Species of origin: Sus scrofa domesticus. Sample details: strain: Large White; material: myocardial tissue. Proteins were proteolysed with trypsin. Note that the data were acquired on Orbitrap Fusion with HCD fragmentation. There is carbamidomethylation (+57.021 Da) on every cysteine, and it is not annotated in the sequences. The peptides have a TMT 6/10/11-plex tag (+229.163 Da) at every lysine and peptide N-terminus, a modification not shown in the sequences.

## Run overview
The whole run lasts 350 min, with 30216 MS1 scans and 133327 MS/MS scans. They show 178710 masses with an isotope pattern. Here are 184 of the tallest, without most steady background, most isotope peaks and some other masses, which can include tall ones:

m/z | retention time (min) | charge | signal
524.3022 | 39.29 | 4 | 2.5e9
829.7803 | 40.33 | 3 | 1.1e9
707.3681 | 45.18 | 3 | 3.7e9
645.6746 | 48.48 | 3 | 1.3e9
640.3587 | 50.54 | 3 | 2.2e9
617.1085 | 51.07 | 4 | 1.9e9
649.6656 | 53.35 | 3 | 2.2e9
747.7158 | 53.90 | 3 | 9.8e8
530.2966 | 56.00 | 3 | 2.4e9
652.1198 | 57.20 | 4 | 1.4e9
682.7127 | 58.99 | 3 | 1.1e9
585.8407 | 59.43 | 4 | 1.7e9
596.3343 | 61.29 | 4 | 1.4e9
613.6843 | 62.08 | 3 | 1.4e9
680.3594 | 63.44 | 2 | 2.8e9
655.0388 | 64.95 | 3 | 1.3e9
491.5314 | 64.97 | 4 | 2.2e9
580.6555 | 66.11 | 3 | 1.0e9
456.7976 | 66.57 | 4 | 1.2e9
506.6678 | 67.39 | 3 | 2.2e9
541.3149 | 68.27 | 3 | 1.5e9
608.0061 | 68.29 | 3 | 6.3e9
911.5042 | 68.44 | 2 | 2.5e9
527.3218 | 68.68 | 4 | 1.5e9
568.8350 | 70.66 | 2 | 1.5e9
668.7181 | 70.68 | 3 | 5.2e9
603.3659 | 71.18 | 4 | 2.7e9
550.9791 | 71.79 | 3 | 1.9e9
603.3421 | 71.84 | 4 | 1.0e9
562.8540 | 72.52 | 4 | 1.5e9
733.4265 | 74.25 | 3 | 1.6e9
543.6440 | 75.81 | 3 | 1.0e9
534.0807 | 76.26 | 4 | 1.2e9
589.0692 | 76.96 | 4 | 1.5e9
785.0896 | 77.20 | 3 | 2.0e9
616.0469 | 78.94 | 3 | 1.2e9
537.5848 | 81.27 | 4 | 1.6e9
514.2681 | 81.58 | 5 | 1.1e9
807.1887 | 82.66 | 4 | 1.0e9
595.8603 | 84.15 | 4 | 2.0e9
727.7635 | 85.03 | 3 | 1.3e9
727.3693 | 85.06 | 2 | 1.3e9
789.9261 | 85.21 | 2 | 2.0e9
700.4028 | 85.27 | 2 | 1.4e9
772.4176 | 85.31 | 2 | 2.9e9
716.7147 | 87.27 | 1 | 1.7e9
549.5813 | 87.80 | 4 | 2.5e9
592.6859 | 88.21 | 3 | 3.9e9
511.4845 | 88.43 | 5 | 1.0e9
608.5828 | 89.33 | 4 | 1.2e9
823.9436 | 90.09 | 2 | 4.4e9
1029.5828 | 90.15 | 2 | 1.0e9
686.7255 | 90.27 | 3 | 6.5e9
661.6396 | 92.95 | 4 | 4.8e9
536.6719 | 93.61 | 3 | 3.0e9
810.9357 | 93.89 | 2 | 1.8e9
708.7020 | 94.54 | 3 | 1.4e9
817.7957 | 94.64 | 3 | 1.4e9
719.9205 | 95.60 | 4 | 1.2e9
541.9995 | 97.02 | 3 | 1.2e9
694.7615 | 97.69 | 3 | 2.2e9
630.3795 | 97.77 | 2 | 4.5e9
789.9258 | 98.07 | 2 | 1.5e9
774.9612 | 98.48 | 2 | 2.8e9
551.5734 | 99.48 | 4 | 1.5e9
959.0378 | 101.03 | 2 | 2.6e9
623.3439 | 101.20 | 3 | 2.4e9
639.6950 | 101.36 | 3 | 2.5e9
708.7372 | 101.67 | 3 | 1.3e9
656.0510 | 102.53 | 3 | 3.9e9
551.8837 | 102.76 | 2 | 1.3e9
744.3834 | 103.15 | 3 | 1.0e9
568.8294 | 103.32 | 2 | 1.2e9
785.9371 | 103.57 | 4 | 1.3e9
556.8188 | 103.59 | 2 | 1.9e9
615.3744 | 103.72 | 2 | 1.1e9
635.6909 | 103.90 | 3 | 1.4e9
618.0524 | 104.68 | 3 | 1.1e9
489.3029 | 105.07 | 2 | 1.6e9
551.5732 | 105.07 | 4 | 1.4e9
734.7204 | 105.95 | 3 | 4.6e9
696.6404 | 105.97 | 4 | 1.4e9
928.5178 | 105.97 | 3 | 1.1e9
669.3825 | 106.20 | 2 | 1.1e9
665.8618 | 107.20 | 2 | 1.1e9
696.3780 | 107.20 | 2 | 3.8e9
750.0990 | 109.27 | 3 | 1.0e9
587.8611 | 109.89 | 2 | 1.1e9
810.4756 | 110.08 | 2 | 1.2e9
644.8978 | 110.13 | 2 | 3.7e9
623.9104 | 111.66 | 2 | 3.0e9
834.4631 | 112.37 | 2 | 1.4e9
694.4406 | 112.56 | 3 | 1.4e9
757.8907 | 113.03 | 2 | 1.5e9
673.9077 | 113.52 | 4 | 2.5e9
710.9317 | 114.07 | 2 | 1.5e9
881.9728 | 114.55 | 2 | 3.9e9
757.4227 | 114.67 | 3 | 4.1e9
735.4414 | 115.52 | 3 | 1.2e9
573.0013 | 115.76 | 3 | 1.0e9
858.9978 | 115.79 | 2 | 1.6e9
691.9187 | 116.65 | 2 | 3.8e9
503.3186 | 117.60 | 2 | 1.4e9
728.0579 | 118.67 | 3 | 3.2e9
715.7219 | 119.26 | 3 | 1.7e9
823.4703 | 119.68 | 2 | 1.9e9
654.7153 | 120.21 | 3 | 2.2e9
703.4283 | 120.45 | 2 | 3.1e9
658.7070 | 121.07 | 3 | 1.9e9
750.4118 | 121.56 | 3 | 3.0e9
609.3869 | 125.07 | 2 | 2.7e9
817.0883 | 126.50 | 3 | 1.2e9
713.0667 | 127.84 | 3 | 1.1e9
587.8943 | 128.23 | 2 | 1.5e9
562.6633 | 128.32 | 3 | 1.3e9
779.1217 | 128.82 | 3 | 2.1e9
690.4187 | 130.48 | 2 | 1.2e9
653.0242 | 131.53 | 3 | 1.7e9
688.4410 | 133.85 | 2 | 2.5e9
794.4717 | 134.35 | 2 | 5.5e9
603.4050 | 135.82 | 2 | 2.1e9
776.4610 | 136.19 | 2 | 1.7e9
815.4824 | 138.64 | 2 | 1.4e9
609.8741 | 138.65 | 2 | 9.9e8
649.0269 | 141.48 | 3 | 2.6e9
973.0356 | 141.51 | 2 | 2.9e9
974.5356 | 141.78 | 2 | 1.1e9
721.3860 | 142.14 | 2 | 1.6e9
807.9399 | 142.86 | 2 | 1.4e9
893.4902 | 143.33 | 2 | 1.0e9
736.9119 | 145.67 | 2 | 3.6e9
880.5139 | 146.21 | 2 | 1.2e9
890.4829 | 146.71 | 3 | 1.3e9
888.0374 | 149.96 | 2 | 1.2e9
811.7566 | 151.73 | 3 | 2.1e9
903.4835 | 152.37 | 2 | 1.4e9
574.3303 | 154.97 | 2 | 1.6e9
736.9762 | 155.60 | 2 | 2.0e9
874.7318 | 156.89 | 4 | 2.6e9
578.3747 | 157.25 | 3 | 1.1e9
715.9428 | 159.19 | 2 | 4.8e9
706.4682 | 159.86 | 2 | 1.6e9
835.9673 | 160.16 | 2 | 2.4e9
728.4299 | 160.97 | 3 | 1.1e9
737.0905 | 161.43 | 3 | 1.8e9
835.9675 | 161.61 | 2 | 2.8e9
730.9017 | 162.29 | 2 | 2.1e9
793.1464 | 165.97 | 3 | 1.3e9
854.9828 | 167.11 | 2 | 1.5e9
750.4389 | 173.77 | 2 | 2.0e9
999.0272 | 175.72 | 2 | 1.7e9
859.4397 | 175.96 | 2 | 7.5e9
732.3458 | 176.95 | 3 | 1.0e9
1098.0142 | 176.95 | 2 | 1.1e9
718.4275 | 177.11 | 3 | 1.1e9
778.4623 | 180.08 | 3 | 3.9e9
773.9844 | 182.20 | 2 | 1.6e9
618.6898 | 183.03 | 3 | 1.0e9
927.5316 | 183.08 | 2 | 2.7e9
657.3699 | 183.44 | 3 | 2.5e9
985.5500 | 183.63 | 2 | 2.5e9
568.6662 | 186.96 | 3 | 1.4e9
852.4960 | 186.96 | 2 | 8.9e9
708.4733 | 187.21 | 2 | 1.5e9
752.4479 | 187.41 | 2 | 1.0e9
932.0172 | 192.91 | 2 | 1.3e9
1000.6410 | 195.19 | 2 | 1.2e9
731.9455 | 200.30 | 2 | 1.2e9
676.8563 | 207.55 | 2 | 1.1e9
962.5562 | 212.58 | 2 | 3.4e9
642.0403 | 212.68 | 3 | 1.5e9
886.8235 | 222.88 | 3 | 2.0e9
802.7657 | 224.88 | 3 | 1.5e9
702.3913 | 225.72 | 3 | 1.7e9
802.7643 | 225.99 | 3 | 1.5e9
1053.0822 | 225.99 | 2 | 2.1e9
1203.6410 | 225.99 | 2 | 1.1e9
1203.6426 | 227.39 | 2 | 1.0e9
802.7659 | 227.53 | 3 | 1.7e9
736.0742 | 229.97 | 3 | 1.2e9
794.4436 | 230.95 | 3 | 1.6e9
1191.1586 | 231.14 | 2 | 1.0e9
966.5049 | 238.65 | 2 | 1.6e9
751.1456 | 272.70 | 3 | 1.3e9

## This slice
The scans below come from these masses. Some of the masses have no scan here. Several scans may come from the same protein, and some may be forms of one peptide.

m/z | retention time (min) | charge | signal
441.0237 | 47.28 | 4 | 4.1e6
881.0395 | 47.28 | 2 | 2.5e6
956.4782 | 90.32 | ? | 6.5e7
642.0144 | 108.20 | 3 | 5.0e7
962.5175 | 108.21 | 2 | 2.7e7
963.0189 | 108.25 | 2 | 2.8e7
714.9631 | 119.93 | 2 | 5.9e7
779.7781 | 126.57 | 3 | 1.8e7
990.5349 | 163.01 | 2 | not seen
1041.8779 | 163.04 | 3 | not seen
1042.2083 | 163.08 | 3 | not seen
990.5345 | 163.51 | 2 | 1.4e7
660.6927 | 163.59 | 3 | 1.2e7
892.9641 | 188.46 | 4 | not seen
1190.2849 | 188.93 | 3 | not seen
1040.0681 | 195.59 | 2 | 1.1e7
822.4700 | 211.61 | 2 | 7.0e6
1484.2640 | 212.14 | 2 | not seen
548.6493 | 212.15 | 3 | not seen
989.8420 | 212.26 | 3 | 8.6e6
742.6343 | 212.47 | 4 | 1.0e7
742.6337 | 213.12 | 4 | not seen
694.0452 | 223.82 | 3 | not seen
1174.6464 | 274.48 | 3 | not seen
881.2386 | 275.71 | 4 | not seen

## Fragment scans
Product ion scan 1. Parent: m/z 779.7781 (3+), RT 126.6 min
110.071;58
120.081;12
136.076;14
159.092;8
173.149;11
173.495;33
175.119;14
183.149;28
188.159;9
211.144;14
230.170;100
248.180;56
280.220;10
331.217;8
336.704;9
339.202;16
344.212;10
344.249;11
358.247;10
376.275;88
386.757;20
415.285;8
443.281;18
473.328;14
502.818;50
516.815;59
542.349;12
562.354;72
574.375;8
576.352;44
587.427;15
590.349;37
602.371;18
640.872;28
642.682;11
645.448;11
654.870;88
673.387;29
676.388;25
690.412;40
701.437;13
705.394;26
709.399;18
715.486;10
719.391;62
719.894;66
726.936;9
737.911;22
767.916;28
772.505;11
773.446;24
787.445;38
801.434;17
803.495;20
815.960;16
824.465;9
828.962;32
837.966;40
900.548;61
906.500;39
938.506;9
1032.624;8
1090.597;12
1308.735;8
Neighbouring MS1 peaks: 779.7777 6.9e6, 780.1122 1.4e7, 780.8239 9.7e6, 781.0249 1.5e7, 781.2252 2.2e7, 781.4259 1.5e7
Proposed peptides:
  KQGPYFEEPLQWK, 99%
Peak identities: F immonium = 120.08; Y immonium = 136.08; W immonium = 159.09; int(PL-CO) = 183.15; int(PL) = 211.14; intact tag = 230.17; int(PLQ) = 339.20; b2^2 = 358.25; y1 = 376.28; b3^2 = 386.76; b5^2 = 516.82; y2 = 562.35; b1 = 587.43; b6^2 = 590.35; b7^2 = 654.87; y3-NH3 = 673.39; y3 = 690.41; b2 = 715.49; b8^2 = 719.39; b8^2 isotope = 719.89; b9^2 = 767.92; b3 = 772.51; y4 = 803.50; b10^2 = 824.47; y5 = 900.55; b5 = 1032.62; b7 = 1308.74

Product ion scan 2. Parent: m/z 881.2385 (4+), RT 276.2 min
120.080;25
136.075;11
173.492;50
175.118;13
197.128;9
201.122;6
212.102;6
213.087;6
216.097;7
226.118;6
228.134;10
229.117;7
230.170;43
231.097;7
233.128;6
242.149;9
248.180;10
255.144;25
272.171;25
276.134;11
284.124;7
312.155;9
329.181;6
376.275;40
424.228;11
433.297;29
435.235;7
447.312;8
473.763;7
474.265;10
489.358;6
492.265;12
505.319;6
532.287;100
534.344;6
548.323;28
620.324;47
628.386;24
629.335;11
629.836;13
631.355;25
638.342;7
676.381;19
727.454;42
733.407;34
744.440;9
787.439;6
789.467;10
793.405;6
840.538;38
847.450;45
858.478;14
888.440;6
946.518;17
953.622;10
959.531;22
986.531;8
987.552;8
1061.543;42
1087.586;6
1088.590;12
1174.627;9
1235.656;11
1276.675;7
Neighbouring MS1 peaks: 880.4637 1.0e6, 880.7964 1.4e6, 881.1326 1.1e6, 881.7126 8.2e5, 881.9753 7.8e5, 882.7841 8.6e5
Proposed peptides:
  GLVEVIIQNLTEDDKGSYTAQLQDGK, 90%
Peak identities: Y immonium = 136.08; intact tag = 230.17; int(NLT) = 329.18; y1 = 376.28; y2 = 433.30; y3 = 548.32; b4 = 628.39; y4 = 676.38; b5 = 727.45; y5 = 789.47; b6 = 840.54; b7 = 953.62; y9-NH3 = 1235.66
Probably co-isolated: FDGALNVDLTEFQTNLVPYPR, charge 3, m/z 880.13; its peaks: y1 = 175.12; y2 = 272.17; y3 = 435.24; b2 = 492.27; y4 = 532.29; b4 = 620.32; y5 = 631.36; b5 = 733.41; y6 = 744.44; b6 = 847.45; y7 = 858.48; b7 = 946.52; y8 = 959.53; b8 = 1061.54; y9 = 1087.59; b9 = 1174.63

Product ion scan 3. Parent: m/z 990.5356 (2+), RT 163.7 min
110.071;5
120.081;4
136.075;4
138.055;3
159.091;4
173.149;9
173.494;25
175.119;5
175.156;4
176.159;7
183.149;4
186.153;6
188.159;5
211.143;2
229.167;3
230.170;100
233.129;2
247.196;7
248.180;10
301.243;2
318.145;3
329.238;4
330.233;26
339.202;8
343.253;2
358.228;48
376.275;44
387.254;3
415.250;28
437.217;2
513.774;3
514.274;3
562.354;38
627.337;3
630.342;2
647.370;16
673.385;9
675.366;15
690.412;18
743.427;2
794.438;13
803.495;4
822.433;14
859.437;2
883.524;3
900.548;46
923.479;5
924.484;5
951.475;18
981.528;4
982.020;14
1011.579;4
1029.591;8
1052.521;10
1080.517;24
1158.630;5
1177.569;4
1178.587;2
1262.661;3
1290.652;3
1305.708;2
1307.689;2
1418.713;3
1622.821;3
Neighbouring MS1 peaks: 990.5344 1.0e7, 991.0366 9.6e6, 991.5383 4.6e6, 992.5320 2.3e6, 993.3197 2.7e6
Compared with scan 1, the neutral mass is about 357.26 Da lighter. Recurring here: that scan's y1, y2, y3, y4 and y5. Shifted by that mass: that scan's b2 to 358.23 (b1 here), b3 to 415.25 (b2 here), b5 to 675.37 (b4 here), b7 to 951.48 (b6 here).
Proposed peptides:
  QGPYFEEPLQWK, 99%
Peak identities: F immonium = 120.08; Y immonium = 136.08; W immonium = 159.09; int(PL-CO) = 183.15; int(PL) = 211.14; intact tag = 230.17; int(GPY) = 318.15; a1 = 330.23; int(PLQ) = 339.20; b1 = 358.23; y1 = 376.28; a2 = 387.25; b2 = 415.25; y2 = 562.35; a4 = 647.37; y3-NH3 = 673.39; b4 = 675.37; y3 = 690.41; a5 = 794.44; y4 = 803.50; b5 = 822.43; y5-NH3 = 883.52; y5 = 900.55; a6 = 923.48; a6 isotope = 924.48; b6 = 951.48; precursor-H2O^2 = 981.53; precursor-NH3^2 = 982.02; y6-H2O = 1011.58; y6 = 1029.59; a7 = 1052.52; b7 = 1080.52; y7 = 1158.63; b8 = 1177.57; a9 = 1262.66; b9 = 1290.65; y8 = 1305.71; b10 = 1418.71

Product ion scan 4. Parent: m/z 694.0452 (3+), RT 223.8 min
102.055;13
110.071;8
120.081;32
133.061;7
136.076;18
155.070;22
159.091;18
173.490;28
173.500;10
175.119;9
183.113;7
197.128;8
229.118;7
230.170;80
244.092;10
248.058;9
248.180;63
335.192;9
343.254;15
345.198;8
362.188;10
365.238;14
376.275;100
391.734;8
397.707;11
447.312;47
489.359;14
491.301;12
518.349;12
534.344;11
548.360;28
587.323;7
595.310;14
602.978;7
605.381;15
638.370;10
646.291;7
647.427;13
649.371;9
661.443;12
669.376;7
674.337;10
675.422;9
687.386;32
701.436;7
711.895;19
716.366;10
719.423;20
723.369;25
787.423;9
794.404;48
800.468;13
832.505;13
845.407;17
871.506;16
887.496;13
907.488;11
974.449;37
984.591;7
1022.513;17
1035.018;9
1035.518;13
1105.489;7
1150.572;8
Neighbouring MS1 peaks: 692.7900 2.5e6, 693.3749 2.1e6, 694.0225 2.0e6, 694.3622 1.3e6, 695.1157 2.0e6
Proposed peptides:
  N(deam)QITLALVDDEFDK, 99%
Peak identities: E immonium = 102.06; F immonium = 120.08; intact tag = 230.17; b1 = 345.20; y1 = 376.28; y2 = 491.30; y3 = 638.37; b4-H2O = 669.38; b4 = 687.39; b5 = 800.47; b6 = 871.51; b7 = 984.59

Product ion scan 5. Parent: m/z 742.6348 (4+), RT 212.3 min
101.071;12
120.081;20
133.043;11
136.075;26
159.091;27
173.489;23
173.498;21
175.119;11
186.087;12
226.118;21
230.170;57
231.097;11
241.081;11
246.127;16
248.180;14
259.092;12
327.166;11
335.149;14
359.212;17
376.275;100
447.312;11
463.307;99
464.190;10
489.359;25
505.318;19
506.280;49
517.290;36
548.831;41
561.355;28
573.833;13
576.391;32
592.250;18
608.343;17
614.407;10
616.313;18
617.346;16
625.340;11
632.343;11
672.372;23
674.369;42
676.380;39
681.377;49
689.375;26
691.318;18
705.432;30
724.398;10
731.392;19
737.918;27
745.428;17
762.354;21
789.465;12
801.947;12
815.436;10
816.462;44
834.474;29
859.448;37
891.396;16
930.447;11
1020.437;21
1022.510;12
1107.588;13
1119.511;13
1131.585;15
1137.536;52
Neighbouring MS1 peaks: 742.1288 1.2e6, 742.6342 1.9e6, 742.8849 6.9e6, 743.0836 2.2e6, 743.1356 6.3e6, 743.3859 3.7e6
Proposed peptides:
  EFPAGQYDPQTGAGLVCIEELSK, 99%
Peak identities: Q immonium = 101.07; F immonium = 120.08; C(cam) immonium = 133.04; Y immonium = 136.08; int(GQ) = 186.09; int(PQ) = 226.12; intact tag = 230.17; int(EE-CO) = 231.10; int(EE-H2O) = 241.08; int(EE) = 259.09; int(PQT) = 327.17; b1 = 359.21; y1 = 376.28; y2 = 463.31; b2 = 506.28; y3 = 576.39; y21^4 = 616.31; b4 = 674.37; y4 = 705.43; y11^2 = 724.40; b5 = 731.39; y5-H2O = 816.46; y5 = 834.47; b6 = 859.45; b7 = 1022.51; y7 = 1107.59; b8 = 1137.54
Probably co-isolated: DSVTLAWEPPLIDGGAK, charge 3, m/z 743.08; its peaks: y2 = 447.31; y4 = 561.36; b4 = 632.34; y5 = 676.38; b5 = 745.43; y6 = 789.47; b8 = 1131.59

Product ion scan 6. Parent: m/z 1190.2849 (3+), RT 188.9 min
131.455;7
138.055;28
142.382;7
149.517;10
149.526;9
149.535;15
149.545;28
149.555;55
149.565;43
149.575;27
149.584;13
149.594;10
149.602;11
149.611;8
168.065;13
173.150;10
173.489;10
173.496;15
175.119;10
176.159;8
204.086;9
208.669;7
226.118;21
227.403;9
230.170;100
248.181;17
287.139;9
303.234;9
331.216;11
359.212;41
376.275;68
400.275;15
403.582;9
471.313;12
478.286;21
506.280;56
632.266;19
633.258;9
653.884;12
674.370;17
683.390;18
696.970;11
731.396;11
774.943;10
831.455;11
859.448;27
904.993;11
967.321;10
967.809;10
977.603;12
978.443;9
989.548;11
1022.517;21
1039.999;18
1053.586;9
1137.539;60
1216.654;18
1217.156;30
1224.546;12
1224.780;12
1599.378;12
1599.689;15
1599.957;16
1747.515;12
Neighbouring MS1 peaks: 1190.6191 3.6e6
Against scan 5, this peptide measures about 601.32 Da heavier. The peaks in common include scan 5's b1, b2, b4, b5, b6, b7, b8 and y1.
Proposed peptides:
  EFPAGQYDPQTGAGLVCIEELSKEDK, 99%
Peak identities: int(PAG) = 226.12; intact tag = 230.17; a1 = 331.22; b1 = 359.21; y1 = 376.28; a2 = 478.29; b2 = 506.28; int(PAGQYD) = 632.27; y7^2 = 653.88; b4 = 674.37; b5 = 731.40; y9^2 = 774.94; a6 = 831.46; b6 = 859.45; y4 = 977.60; y13^2 = 989.55; b7 = 1022.52; y15^2 = 1053.59; b8 = 1137.54; y18^2 = 1216.65; y18^2 isotope = 1217.16

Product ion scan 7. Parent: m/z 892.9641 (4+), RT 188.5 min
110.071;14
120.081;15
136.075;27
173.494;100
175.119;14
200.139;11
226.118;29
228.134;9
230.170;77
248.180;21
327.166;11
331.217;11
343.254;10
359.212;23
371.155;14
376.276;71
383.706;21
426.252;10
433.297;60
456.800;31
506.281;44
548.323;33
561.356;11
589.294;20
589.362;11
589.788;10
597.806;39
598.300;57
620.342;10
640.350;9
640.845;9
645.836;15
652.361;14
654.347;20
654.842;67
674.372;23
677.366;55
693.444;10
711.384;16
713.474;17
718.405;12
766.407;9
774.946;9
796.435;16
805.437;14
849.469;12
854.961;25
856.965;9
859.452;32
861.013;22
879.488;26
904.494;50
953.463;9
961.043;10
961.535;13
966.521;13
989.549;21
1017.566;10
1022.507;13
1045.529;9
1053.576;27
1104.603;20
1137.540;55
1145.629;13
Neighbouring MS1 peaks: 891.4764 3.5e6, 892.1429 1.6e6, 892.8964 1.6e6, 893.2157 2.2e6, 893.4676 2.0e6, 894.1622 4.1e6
The same neutral mass as scan 6, in a different charge state and at about the same time. Shared peaks include that scan's b4, b6, b7, b8, y1, y9^2, y13^2 and y15^2.
Proposed peptides:
  EFPAGQYDPQTGAGLVCIEELSKEDK, 99%
Peak identities: F immonium = 120.08; Y immonium = 136.08; int(PAG) = 226.12; intact tag = 230.17; int(PQT) = 327.17; a1 = 331.22; b1 = 359.21; y1 = 376.28; b2 = 506.28; y6^2 = 589.36; y3 = 620.34; b4 = 674.37; y8^2 = 718.41; y9^2 = 774.95; y10^2 = 854.96; b6 = 859.45; y11^2 = 904.49; y12^2 = 961.04; y13^2 = 989.55; b7 = 1022.51; y15^2 = 1053.58; b8 = 1137.54

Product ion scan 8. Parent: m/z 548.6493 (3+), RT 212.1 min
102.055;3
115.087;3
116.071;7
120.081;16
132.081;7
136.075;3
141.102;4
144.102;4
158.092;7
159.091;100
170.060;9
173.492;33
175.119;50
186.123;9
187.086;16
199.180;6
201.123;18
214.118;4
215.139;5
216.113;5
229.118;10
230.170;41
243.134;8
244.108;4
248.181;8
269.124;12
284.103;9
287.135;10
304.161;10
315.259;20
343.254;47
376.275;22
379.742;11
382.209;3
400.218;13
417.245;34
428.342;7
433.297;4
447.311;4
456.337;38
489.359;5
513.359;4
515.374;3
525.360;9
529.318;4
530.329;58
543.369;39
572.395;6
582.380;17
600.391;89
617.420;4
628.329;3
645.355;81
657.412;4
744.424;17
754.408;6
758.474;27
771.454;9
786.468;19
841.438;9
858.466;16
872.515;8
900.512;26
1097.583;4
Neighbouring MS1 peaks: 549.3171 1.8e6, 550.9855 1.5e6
Proposed peptides:
  LISGWNVDILER, 99%
Peak identities: E immonium = 102.06; y1-NH3 = 158.09; W immonium = 159.09; y1 = 175.12; int(NV-CO) = 186.12; int(IS) = 201.12; int(NV) = 214.12; int(LE-CO) = 215.14; int(GW-CO) = 216.11; int(DI) = 229.12; intact tag = 230.17; int(LE) = 243.13; int(GW) = 244.11; y2-NH3 = 287.14; y2 = 304.16; a1 = 315.26; b1 = 343.25; y3-NH3 = 400.22; y3 = 417.25; a2 = 428.34; b2 = 456.34; a3 = 515.37; b3-H2O = 525.36; y4 = 530.33; b3 = 543.37; a4 = 572.40; b4-H2O = 582.38; b4 = 600.39; y5-NH3 = 628.33; y5 = 645.36; y6 = 744.42; a5 = 758.47; b5 = 786.47; y7-NH3 = 841.44; y7 = 858.47; a6 = 872.52; b6 = 900.51; b8-NH3 = 1097.58

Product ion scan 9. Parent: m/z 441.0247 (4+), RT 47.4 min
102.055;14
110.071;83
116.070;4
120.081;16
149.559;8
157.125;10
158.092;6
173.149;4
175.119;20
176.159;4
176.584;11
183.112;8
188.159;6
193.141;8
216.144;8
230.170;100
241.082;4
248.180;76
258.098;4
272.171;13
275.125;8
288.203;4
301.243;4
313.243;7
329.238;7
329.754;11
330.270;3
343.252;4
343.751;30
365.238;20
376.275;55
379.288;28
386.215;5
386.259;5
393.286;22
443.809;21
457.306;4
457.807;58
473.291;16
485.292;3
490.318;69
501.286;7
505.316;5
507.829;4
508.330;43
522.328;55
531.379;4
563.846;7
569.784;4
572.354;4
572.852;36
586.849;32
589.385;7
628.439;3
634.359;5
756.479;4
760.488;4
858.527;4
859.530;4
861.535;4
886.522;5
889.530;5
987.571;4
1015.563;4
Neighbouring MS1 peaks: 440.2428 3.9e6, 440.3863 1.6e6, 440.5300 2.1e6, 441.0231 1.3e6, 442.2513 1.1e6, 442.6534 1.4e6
Proposed peptides:
  VKVEEEVNK, 99%
Peak identities: E immonium = 102.06; intact tag = 230.17; a1 = 301.24; b1 = 329.24; b2^2 = 343.75; y1 = 376.28; b3^2 = 393.29; b4^2 = 457.81; y2-NH3 = 473.29; y2 = 490.32; b5^2 = 522.33; y3-NH3 = 572.35; b6^2 = 586.85; y3 = 589.39

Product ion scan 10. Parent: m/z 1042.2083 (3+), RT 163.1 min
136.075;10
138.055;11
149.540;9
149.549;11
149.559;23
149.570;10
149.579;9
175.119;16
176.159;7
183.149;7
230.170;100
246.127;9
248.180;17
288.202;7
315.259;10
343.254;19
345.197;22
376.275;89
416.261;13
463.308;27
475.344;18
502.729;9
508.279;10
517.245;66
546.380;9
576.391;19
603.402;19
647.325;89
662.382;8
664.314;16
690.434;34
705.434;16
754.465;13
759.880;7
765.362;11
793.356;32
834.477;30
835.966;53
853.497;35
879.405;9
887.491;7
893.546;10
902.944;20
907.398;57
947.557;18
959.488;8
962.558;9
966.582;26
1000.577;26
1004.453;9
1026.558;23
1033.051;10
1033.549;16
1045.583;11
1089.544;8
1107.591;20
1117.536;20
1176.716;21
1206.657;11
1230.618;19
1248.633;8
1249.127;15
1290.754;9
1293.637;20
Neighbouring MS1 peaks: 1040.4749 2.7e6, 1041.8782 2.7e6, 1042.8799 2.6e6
Proposed peptides:
  REFPAGQYDPQTGAGLVCIEELSK isolated at M+1, 99%
Peak identities: Y immonium = 136.08; intact tag = 230.17; y1 = 376.28; y2 = 463.31; b7^2 = 508.28; y3 = 576.39; b9^2 = 647.33; b3 = 662.38; y4 = 705.43; b11^2 = 759.88; y5 = 834.48; b6 = 887.49; b15^2 = 902.94; y6 = 947.56; b16^2 = 959.49; y7 = 1107.59; y8 = 1206.66; b9 = 1293.64

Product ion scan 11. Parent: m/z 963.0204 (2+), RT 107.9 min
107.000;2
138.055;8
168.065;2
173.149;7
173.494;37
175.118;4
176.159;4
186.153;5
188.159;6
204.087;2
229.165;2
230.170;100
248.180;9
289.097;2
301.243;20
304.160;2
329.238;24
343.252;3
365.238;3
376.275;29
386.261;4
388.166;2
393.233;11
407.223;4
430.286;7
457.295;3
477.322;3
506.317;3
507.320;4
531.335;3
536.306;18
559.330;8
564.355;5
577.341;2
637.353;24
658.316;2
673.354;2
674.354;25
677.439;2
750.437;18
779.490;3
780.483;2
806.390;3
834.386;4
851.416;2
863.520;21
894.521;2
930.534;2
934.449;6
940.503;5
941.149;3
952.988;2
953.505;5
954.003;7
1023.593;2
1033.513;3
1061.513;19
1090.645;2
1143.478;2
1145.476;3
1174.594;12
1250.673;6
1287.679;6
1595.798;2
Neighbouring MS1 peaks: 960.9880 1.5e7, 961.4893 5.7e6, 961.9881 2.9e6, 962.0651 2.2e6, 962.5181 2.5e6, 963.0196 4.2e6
Proposed peptides:
  VTEDCQVLLTCK isolated at M+1, 99%
Peak identities: intact tag = 230.17; int(CQ) = 289.10; a1 = 301.24; b1 = 329.24; y1 = 376.28; int(CQV) = 388.17; b2 = 430.29; a3 = 531.34; y2 = 536.31; b3 = 559.33; y3 = 637.35; b4 = 674.35; y4 = 750.44; a5 = 806.39; b5 = 834.39; y5 = 863.52; precursor-H2O^2 = 953.51; precursor-NH3^2 = 954.00; a7 = 1033.51; b7 = 1061.51; y7 = 1090.65; b8 = 1174.59; y8 = 1250.67; b9 = 1287.68; y11 = 1595.80

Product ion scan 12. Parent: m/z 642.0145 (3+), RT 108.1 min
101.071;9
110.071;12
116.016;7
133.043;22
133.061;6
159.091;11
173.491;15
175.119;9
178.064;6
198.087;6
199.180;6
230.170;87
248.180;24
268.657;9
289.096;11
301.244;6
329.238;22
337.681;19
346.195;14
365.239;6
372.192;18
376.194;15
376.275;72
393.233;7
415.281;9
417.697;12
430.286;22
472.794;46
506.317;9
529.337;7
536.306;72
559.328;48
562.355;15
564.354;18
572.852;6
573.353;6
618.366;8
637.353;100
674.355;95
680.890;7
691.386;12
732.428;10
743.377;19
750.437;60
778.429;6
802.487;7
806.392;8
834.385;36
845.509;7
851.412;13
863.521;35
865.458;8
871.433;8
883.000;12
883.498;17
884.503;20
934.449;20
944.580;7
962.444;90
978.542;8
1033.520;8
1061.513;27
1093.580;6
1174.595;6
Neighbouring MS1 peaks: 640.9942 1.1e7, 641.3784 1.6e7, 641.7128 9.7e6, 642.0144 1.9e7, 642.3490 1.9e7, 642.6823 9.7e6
Proposed peptides:
  VTEDCQVLLTCK, 99%
Peak identities: Q immonium = 101.07; C(cam) immonium = 133.04; intact tag = 230.17; y2^2 = 268.66; int(CQ) = 289.10; a1 = 301.24; b1 = 329.24; y1 = 376.28; b2 = 430.29; y6-H2O^2 = 472.79; y2 = 536.31; b3 = 559.33; y3 = 637.35; b4 = 674.36; y4-H2O = 732.43; y4 = 750.44; a5 = 806.39; b5 = 834.39; y5-H2O = 845.51; y5 = 863.52; a6 = 934.45; y6-H2O = 944.58; b6 = 962.44; a7 = 1033.52; b7 = 1061.51; b8 = 1174.60

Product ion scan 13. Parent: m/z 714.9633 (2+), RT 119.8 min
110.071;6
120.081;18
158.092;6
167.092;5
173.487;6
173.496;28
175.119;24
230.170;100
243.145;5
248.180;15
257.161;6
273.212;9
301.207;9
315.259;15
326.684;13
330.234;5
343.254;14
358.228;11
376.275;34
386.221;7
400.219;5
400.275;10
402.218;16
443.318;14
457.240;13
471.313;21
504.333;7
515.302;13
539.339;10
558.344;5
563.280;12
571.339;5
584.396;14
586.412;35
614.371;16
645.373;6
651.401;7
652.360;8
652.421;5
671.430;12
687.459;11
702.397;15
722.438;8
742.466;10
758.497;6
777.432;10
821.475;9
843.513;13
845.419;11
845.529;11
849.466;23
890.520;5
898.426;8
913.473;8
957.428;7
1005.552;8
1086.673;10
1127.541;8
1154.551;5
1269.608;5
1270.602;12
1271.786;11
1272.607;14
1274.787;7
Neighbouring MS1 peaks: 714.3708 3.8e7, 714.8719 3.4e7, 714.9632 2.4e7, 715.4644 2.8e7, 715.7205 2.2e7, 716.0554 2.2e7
Proposed peptides:
  IGALSATPLK, 99%
Peak identities: intact tag = 230.17; a1 = 315.26; b1 = 343.25; y1 = 376.28; b2 = 400.28; a3 = 443.32; b3 = 471.31; b4 = 584.40; y3 = 586.41; b5 = 671.43; y4 = 687.46; b6 = 742.47; y5 = 758.50; b7 = 843.51; y6 = 845.53; y9 = 1086.67
Probably co-isolated: LGHDFNPDVQAAFQK, charge 3, m/z 715.72; its peaks: y2 = 504.33; y3 = 651.40; b4 = 652.36; y4 = 722.44; b6 = 913.47

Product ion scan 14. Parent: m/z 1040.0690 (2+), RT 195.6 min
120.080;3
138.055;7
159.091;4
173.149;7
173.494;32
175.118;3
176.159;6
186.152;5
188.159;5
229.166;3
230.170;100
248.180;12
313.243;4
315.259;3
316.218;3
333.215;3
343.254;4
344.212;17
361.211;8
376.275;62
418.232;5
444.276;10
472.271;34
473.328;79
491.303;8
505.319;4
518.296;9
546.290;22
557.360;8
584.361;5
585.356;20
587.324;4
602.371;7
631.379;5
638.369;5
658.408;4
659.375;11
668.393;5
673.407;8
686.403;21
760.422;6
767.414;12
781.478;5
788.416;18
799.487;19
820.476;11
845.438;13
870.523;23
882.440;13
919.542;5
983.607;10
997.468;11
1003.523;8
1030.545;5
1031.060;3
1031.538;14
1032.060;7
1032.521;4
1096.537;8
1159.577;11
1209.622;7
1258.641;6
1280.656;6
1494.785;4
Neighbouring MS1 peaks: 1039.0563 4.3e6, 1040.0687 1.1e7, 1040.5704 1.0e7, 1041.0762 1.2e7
Relative to scan 4, the neutral mass is about 0.99 Da lighter. Recurring here: that scan's y1, y2 and y3. Moved by the same mass: scan 4's b1 to 344.21, b4 to 686.40, b5 to 799.49, b6 to 870.52, b7 to 983.61.
Proposed peptides:
  NQITLALVDDEFDK, 99%
Peak identities: F immonium = 120.08; intact tag = 230.17; a1 = 316.22; b1 = 344.21; y1 = 376.28; a2 = 444.28; b2 = 472.27; y2 = 491.30; a3 = 557.36; b3 = 585.36; y3 = 638.37; a4 = 658.41; b4-H2O = 668.39; b4 = 686.40; y4 = 767.41; b5-H2O = 781.48; b5 = 799.49; b6 = 870.52; y5 = 882.44; b7 = 983.61; y6 = 997.47; precursor-H2O^2 = 1031.06; y7 = 1096.54; y8 = 1209.62; y9 = 1280.66; y11 = 1494.79
Probably co-isolated: MGQLEGWQVFAEPK, charge 2, m/z 1039.56; its peaks: b2 = 418.23; y2 = 473.33; b3 = 546.29; y3 = 602.37; b4 = 659.38; y4 = 673.41; b5 = 788.42; y5 = 820.48; b6 = 845.44; y6 = 919.54; b8 = 1159.58; b9 = 1258.64

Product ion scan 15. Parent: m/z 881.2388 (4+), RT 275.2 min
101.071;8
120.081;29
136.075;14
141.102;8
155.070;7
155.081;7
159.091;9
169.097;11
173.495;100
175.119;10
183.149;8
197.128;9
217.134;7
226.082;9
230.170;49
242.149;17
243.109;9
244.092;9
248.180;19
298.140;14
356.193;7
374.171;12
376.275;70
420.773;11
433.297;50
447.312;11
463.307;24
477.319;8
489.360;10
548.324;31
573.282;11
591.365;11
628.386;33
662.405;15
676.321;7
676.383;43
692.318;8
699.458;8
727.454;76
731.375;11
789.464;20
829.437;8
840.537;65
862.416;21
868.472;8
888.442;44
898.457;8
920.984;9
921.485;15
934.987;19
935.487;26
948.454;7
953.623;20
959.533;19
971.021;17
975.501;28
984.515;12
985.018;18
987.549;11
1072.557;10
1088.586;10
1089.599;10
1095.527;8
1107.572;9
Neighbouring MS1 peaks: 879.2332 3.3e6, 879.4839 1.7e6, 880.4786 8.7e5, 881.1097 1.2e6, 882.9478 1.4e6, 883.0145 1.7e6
Same precursor as scan 2. Shared peaks include that scan's b5, b6, b7, y1, y2, y3, y4 and y5.
Proposed peptides:
  GLVEVIIQNLTEDDKGSYTAQLQDGK, 90%
Peak identities: Q immonium = 101.07; Y immonium = 136.08; intact tag = 230.17; int(IQN) = 356.19; y1 = 376.28; y2 = 433.30; y3 = 548.32; b4 = 628.39; y4 = 676.38; a5 = 699.46; b5 = 727.45; y5 = 789.46; b6 = 840.54; b7 = 953.62; y16^2 = 1107.57

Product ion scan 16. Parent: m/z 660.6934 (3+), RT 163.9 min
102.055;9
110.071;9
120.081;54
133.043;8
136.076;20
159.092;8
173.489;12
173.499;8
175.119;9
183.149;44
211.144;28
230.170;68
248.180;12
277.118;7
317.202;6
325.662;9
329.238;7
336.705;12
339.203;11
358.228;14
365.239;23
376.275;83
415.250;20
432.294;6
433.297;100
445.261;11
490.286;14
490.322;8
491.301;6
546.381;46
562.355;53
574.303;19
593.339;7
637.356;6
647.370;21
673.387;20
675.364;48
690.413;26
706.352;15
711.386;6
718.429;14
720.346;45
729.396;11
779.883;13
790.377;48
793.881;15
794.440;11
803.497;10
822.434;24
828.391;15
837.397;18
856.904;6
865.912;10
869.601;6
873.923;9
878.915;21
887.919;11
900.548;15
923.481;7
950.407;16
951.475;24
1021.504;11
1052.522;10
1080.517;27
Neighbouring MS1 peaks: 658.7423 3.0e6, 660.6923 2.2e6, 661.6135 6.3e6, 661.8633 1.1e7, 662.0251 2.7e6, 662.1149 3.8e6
The same neutral mass as scan 3, at another charge and at about the same time. The peaks in common include that scan's b5, b6, b7, y1, y2, y3, y4 and y5.
Proposed peptides:
  QGPYFEEPLQWK, 99%
Peak identities: E immonium = 102.06; F immonium = 120.08; Y immonium = 136.08; W immonium = 159.09; intact tag = 230.17; int(PLQ) = 339.20; b1 = 358.23; y1 = 376.28; b2 = 415.25; y2 = 562.36; a4 = 647.37; y3-NH3 = 673.39; b4 = 675.36; y3 = 690.41; a5 = 794.44; y4 = 803.50; b5 = 822.43; y5 = 900.55; a6 = 923.48; b6 = 951.48; a7 = 1052.52; b7 = 1080.52

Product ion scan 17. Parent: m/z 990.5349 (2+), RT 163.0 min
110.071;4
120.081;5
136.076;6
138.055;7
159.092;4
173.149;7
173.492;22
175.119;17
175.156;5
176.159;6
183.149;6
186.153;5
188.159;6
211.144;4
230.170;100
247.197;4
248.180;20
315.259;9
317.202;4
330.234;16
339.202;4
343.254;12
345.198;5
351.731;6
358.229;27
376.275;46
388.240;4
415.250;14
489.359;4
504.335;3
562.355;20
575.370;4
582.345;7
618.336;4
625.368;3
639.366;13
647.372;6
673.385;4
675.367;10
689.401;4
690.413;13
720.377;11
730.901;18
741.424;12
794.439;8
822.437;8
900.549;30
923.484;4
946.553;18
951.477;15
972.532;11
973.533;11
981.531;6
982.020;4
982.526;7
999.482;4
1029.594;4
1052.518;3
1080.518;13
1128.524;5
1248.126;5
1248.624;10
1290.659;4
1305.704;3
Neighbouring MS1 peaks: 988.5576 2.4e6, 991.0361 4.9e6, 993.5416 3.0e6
The same precursor as scan 3. Recurring here: that scan's b7, b9, y1, y2, y3, y5, y6 and y8.
Proposed peptides:
  QGPYFEEPLQWK, 99%
Peak identities: F immonium = 120.08; Y immonium = 136.08; W immonium = 159.09; intact tag = 230.17; a1 = 330.23; int(PLQ) = 339.20; b1 = 358.23; y1 = 376.28; b2 = 415.25; y2 = 562.36; a4 = 647.37; y3-NH3 = 673.39; b4 = 675.37; y3 = 690.41; a5 = 794.44; b5 = 822.44; y5 = 900.55; a6 = 923.48; b6 = 951.48; precursor-H2O^2 = 981.53; precursor-NH3^2 = 982.02; precursor-NH3^2 isotope = 982.53; y6 = 1029.59; a7 = 1052.52; b7 = 1080.52; b9 = 1290.66; y8 = 1305.70

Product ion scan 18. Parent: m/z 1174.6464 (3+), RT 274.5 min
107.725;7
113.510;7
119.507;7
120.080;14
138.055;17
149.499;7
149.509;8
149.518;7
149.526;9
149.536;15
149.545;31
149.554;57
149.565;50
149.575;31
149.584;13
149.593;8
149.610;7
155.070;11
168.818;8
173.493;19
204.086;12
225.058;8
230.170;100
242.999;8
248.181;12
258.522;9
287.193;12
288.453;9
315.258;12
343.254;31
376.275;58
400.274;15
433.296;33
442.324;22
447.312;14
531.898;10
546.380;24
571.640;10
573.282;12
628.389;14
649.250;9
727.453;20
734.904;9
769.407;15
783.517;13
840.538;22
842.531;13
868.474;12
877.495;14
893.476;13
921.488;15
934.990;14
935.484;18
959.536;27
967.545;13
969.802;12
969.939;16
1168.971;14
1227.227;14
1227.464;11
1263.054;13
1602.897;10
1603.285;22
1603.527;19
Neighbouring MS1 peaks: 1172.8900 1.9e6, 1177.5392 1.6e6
Same neutral mass as scan 2, in a different charge state, but 2 min earlier. Recurring here: scan 2's b4, b5, b6, y1 and y2.
Proposed peptides:
  GLVEVIIQNLTEDDKGSYTAQLQDGK, 90%
Peak identities: intact tag = 230.17; b1 = 287.19; y1 = 376.28; b2 = 400.27; y2 = 433.30; b4 = 628.39; b5 = 727.45; b6 = 840.54; y12^2 = 877.50; precursor-NH3^3 = 1168.97

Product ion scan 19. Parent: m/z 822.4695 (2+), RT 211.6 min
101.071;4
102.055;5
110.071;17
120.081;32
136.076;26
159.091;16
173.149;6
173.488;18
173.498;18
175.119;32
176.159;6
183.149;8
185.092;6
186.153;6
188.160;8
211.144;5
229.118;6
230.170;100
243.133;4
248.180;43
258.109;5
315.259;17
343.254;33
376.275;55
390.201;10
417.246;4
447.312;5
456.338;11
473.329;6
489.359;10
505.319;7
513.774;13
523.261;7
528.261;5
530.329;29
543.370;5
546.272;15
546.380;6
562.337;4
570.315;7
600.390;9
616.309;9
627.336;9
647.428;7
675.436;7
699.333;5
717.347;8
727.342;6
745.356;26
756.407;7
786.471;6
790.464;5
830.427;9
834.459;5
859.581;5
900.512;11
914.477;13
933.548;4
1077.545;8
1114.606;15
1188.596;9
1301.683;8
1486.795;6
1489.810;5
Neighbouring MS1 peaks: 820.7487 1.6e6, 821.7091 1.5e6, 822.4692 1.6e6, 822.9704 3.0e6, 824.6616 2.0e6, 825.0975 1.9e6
Same neutral mass as scan 8, in a different charge state. The peaks in common include that scan's b2, b3, b4, b5, b6, y1, y3 and y4.
Proposed peptides:
  LISGWNVDILER, 99%
Peak identities: E immonium = 102.06; W immonium = 159.09; y1 = 175.12; intact tag = 230.17; a1 = 315.26; b1 = 343.25; y3 = 417.25; b2 = 456.34; y8-H2O^2 = 513.77; y4 = 530.33; b3 = 543.37; b4 = 600.39; b5 = 786.47; b6 = 900.51; b8 = 1114.61; y10 = 1188.60; y11 = 1301.68

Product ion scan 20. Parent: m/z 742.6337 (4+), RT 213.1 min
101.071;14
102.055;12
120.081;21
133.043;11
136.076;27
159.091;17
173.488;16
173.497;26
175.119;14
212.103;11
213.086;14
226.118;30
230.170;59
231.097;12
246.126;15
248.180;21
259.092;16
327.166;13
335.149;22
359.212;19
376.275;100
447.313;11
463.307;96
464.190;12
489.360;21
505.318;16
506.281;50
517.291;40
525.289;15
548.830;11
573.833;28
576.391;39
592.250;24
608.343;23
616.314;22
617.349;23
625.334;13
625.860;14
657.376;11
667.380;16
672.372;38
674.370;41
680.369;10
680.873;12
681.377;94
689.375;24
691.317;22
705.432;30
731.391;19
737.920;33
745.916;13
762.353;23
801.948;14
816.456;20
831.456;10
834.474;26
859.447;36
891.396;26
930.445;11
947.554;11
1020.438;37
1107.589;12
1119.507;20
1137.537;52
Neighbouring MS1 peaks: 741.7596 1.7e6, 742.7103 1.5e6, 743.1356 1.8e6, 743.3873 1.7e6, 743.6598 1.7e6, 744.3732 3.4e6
The same precursor as scan 5. Recurring here: that scan's b8, y1, y2, y3, y4, y5, y7 and y21^4.
Proposed peptides:
  EFPAGQYDPQTGAGLVCIEELSK, 99%
Peak identities: Q immonium = 101.07; E immonium = 102.06; F immonium = 120.08; C(cam) immonium = 133.04; Y immonium = 136.08; int(PAG) = 226.12; intact tag = 230.17; int(PQT) = 327.17; b1 = 359.21; y1 = 376.28; y2 = 463.31; b2 = 506.28; y3 = 576.39; y21^4 = 616.31; b4 = 674.37; y10-NH3^2 = 680.37; y10-NH3^2 isotope = 680.87; y4 = 705.43; b5 = 731.39; a6 = 831.46; y5 = 834.47; b6 = 859.45; y6 = 947.55; y7 = 1107.59; b8 = 1137.54

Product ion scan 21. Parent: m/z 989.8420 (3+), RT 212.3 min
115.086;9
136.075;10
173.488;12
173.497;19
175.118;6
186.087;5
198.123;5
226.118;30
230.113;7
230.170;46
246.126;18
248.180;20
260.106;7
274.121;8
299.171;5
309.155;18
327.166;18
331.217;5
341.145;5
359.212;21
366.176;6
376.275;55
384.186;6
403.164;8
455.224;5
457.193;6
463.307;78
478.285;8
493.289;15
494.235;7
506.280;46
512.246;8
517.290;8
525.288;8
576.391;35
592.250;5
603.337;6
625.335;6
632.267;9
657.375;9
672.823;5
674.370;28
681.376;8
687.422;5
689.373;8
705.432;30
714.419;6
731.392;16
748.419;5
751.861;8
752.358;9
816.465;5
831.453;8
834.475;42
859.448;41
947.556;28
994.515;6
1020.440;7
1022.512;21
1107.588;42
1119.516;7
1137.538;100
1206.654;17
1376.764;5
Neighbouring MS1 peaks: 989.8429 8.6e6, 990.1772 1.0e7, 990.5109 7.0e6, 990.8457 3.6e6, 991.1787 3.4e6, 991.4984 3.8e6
The same neutral mass as scan 20, in a different charge state. Recurring here: that scan's b8, y1, y2, y3, y4, y5, y6 and y7.
Proposed peptides:
  EFPAGQYDPQTGAGLVCIEELSK, 99%
Peak identities: Y immonium = 136.08; int(GQ) = 186.09; int(PQ-CO) = 198.12; int(PQ) = 226.12; int(QT) = 230.11; intact tag = 230.17; int(CI-CO) = 246.13; int(VC) = 260.11; int(CI) = 274.12; int(GAGL) = 299.17; int(PQT-H2O) = 309.16; int(PQT) = 327.17; a1 = 331.22; int(DPQ) = 341.15; b1 = 359.21; y1 = 376.28; int(PQTG) = 384.19; int(CIE) = 403.16; int(PQTGA) = 455.22; y2 = 463.31; a2 = 478.29; b2 = 506.28; int(PQTGAG) = 512.25; y3 = 576.39; b3 = 603.34; int(PAGQYD) = 632.27; b4 = 674.37; y4-H2O = 687.42; y4 = 705.43; b5 = 731.39; y5-H2O = 816.47; a6 = 831.45; y5 = 834.48; b6 = 859.45; y6 = 947.56; a7 = 994.52; b7 = 1022.51; y7 = 1107.59; b8 = 1137.54; y8 = 1206.65; y10 = 1376.76

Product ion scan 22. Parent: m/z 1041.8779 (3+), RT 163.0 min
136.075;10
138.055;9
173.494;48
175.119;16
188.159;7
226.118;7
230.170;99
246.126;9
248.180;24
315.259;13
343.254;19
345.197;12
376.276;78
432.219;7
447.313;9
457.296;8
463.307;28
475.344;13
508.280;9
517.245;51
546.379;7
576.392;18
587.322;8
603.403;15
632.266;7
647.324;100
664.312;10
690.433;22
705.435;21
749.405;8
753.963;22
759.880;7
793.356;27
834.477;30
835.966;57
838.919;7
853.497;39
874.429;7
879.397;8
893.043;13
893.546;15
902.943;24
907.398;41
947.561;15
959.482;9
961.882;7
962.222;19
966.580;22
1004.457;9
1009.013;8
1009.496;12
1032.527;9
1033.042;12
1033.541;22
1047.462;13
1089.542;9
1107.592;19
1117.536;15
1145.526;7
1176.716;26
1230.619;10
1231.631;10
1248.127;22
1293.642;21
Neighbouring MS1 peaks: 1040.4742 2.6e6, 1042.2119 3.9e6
Compared with scan 5, the neutral mass is about 156.10 Da heavier. Shared peaks include that scan's y1, y2, y3, y4, y5 and y7. Moved by the same mass: scan 5's b8 to 1293.64 (b9 here).
Proposed peptides:
  REFPAGQYDPQTGAGLVCIEELSK, 99%
Peak identities: Y immonium = 136.08; int(PAG) = 226.12; intact tag = 230.17; y1 = 376.28; y2 = 463.31; b7^2 = 508.28; y3 = 576.39; int(PAGQYD) = 632.27; b9^2 = 647.32; y4 = 705.44; b11^2 = 759.88; y5 = 834.48; b13^2 = 838.92; b14^2 = 874.43; b15^2 = 902.94; y6 = 947.56; b16^2 = 959.48; b17^2 = 1009.01; y7 = 1107.59; y21^2 = 1231.63; b9 = 1293.64
Probably co-isolated: DGDFENPILYSGAVK, charge 2, m/z 1042.06; its peaks: y2 = 475.34; b3 = 517.25; y3 = 546.38; y4 = 603.40; b4 = 664.31; y5 = 690.43; b5 = 793.36; y6 = 853.50; b6 = 907.40; y7 = 966.58; b7 = 1004.46; b8 = 1117.54; y9 = 1176.72; b9 = 1230.62

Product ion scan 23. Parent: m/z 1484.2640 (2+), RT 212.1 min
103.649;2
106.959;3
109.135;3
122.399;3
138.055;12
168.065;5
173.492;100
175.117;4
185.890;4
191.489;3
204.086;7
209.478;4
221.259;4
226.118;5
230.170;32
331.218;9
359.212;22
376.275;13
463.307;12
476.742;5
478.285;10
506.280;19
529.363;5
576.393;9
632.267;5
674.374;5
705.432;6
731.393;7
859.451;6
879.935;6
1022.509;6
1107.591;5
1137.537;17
The same neutral mass as scan 5, at another charge and at about the same time. Recurring here: that scan's b6, b7, b8, y1, y2, y3, y4 and y7.
Proposed peptides:
  EFPAGQYDPQTGAGLVCIEELSK, 99%
Peak identities: int(PQ) = 226.12; intact tag = 230.17; a1 = 331.22; b1 = 359.21; y1 = 376.28; y2 = 463.31; a2 = 478.29; b2 = 506.28; y3 = 576.39; int(PAGQYD) = 632.27; b4 = 674.37; y4 = 705.43; b5 = 731.39; b6 = 859.45; b7 = 1022.51; y7 = 1107.59; b8 = 1137.54

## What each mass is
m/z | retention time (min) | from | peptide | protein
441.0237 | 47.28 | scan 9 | VKVEEEVNK | MYOM3
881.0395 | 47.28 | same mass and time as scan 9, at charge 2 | VKVEEEVNK | MYOM3
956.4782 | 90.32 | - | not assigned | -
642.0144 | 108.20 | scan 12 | VTEDCQVLLTCK | MYOM3
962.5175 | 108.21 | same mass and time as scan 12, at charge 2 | VTEDCQVLLTCK | MYOM3
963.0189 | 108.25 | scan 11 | VTEDCQVLLTCK isolated at M+1 | MYOM3
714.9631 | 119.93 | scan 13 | IGALSATPLK | MYOM3
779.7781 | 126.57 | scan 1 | KQGPYFEEPLQWK | MYOM3
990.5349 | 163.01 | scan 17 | QGPYFEEPLQWK | MYOM3
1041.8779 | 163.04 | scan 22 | REFPAGQYDPQTGAGLVCIEELSK | MYOM3
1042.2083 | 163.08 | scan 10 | REFPAGQYDPQTGAGLVCIEELSK isolated at M+1 | MYOM3
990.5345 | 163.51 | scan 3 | QGPYFEEPLQWK | MYOM3
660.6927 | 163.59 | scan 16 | QGPYFEEPLQWK | MYOM3
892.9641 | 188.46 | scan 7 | EFPAGQYDPQTGAGLVCIEELSKEDK | MYOM3
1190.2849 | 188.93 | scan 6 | EFPAGQYDPQTGAGLVCIEELSKEDK | MYOM3
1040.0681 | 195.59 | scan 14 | NQITLALVDDEFDK | MYOM3
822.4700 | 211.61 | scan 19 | LISGWNVDILER | MYOM3
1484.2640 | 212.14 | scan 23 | EFPAGQYDPQTGAGLVCIEELSK | MYOM3
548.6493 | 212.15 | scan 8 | LISGWNVDILER | MYOM3
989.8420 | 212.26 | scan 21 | EFPAGQYDPQTGAGLVCIEELSK | MYOM3
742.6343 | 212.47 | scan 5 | EFPAGQYDPQTGAGLVCIEELSK | MYOM3
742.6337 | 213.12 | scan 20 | EFPAGQYDPQTGAGLVCIEELSK | MYOM3
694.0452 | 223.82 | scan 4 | N(deam)QITLALVDDEFDK | MYOM3
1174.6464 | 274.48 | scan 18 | GLVEVIIQNLTEDDKGSYTAQLQDGK | MYOM3
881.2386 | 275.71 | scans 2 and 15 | GLVEVIIQNLTEDDKGSYTAQLQDGK | MYOM3

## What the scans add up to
- Scans 1, 2, 3, 4, 5, 6, 7, 8, 9, 10, 11, 12, 13, 14, 15, 16, 17, 18, 19, 20, 21, 22 and 23: 11 peptides of Myomesin-3 (MYOM3, A0A4X1VWS4). These scans cover residues 947-955, 1010-1021, 1063-1088, 1091-1104, 1119-1143, 1160-1186 and 1221-1230 of its 1464 residues.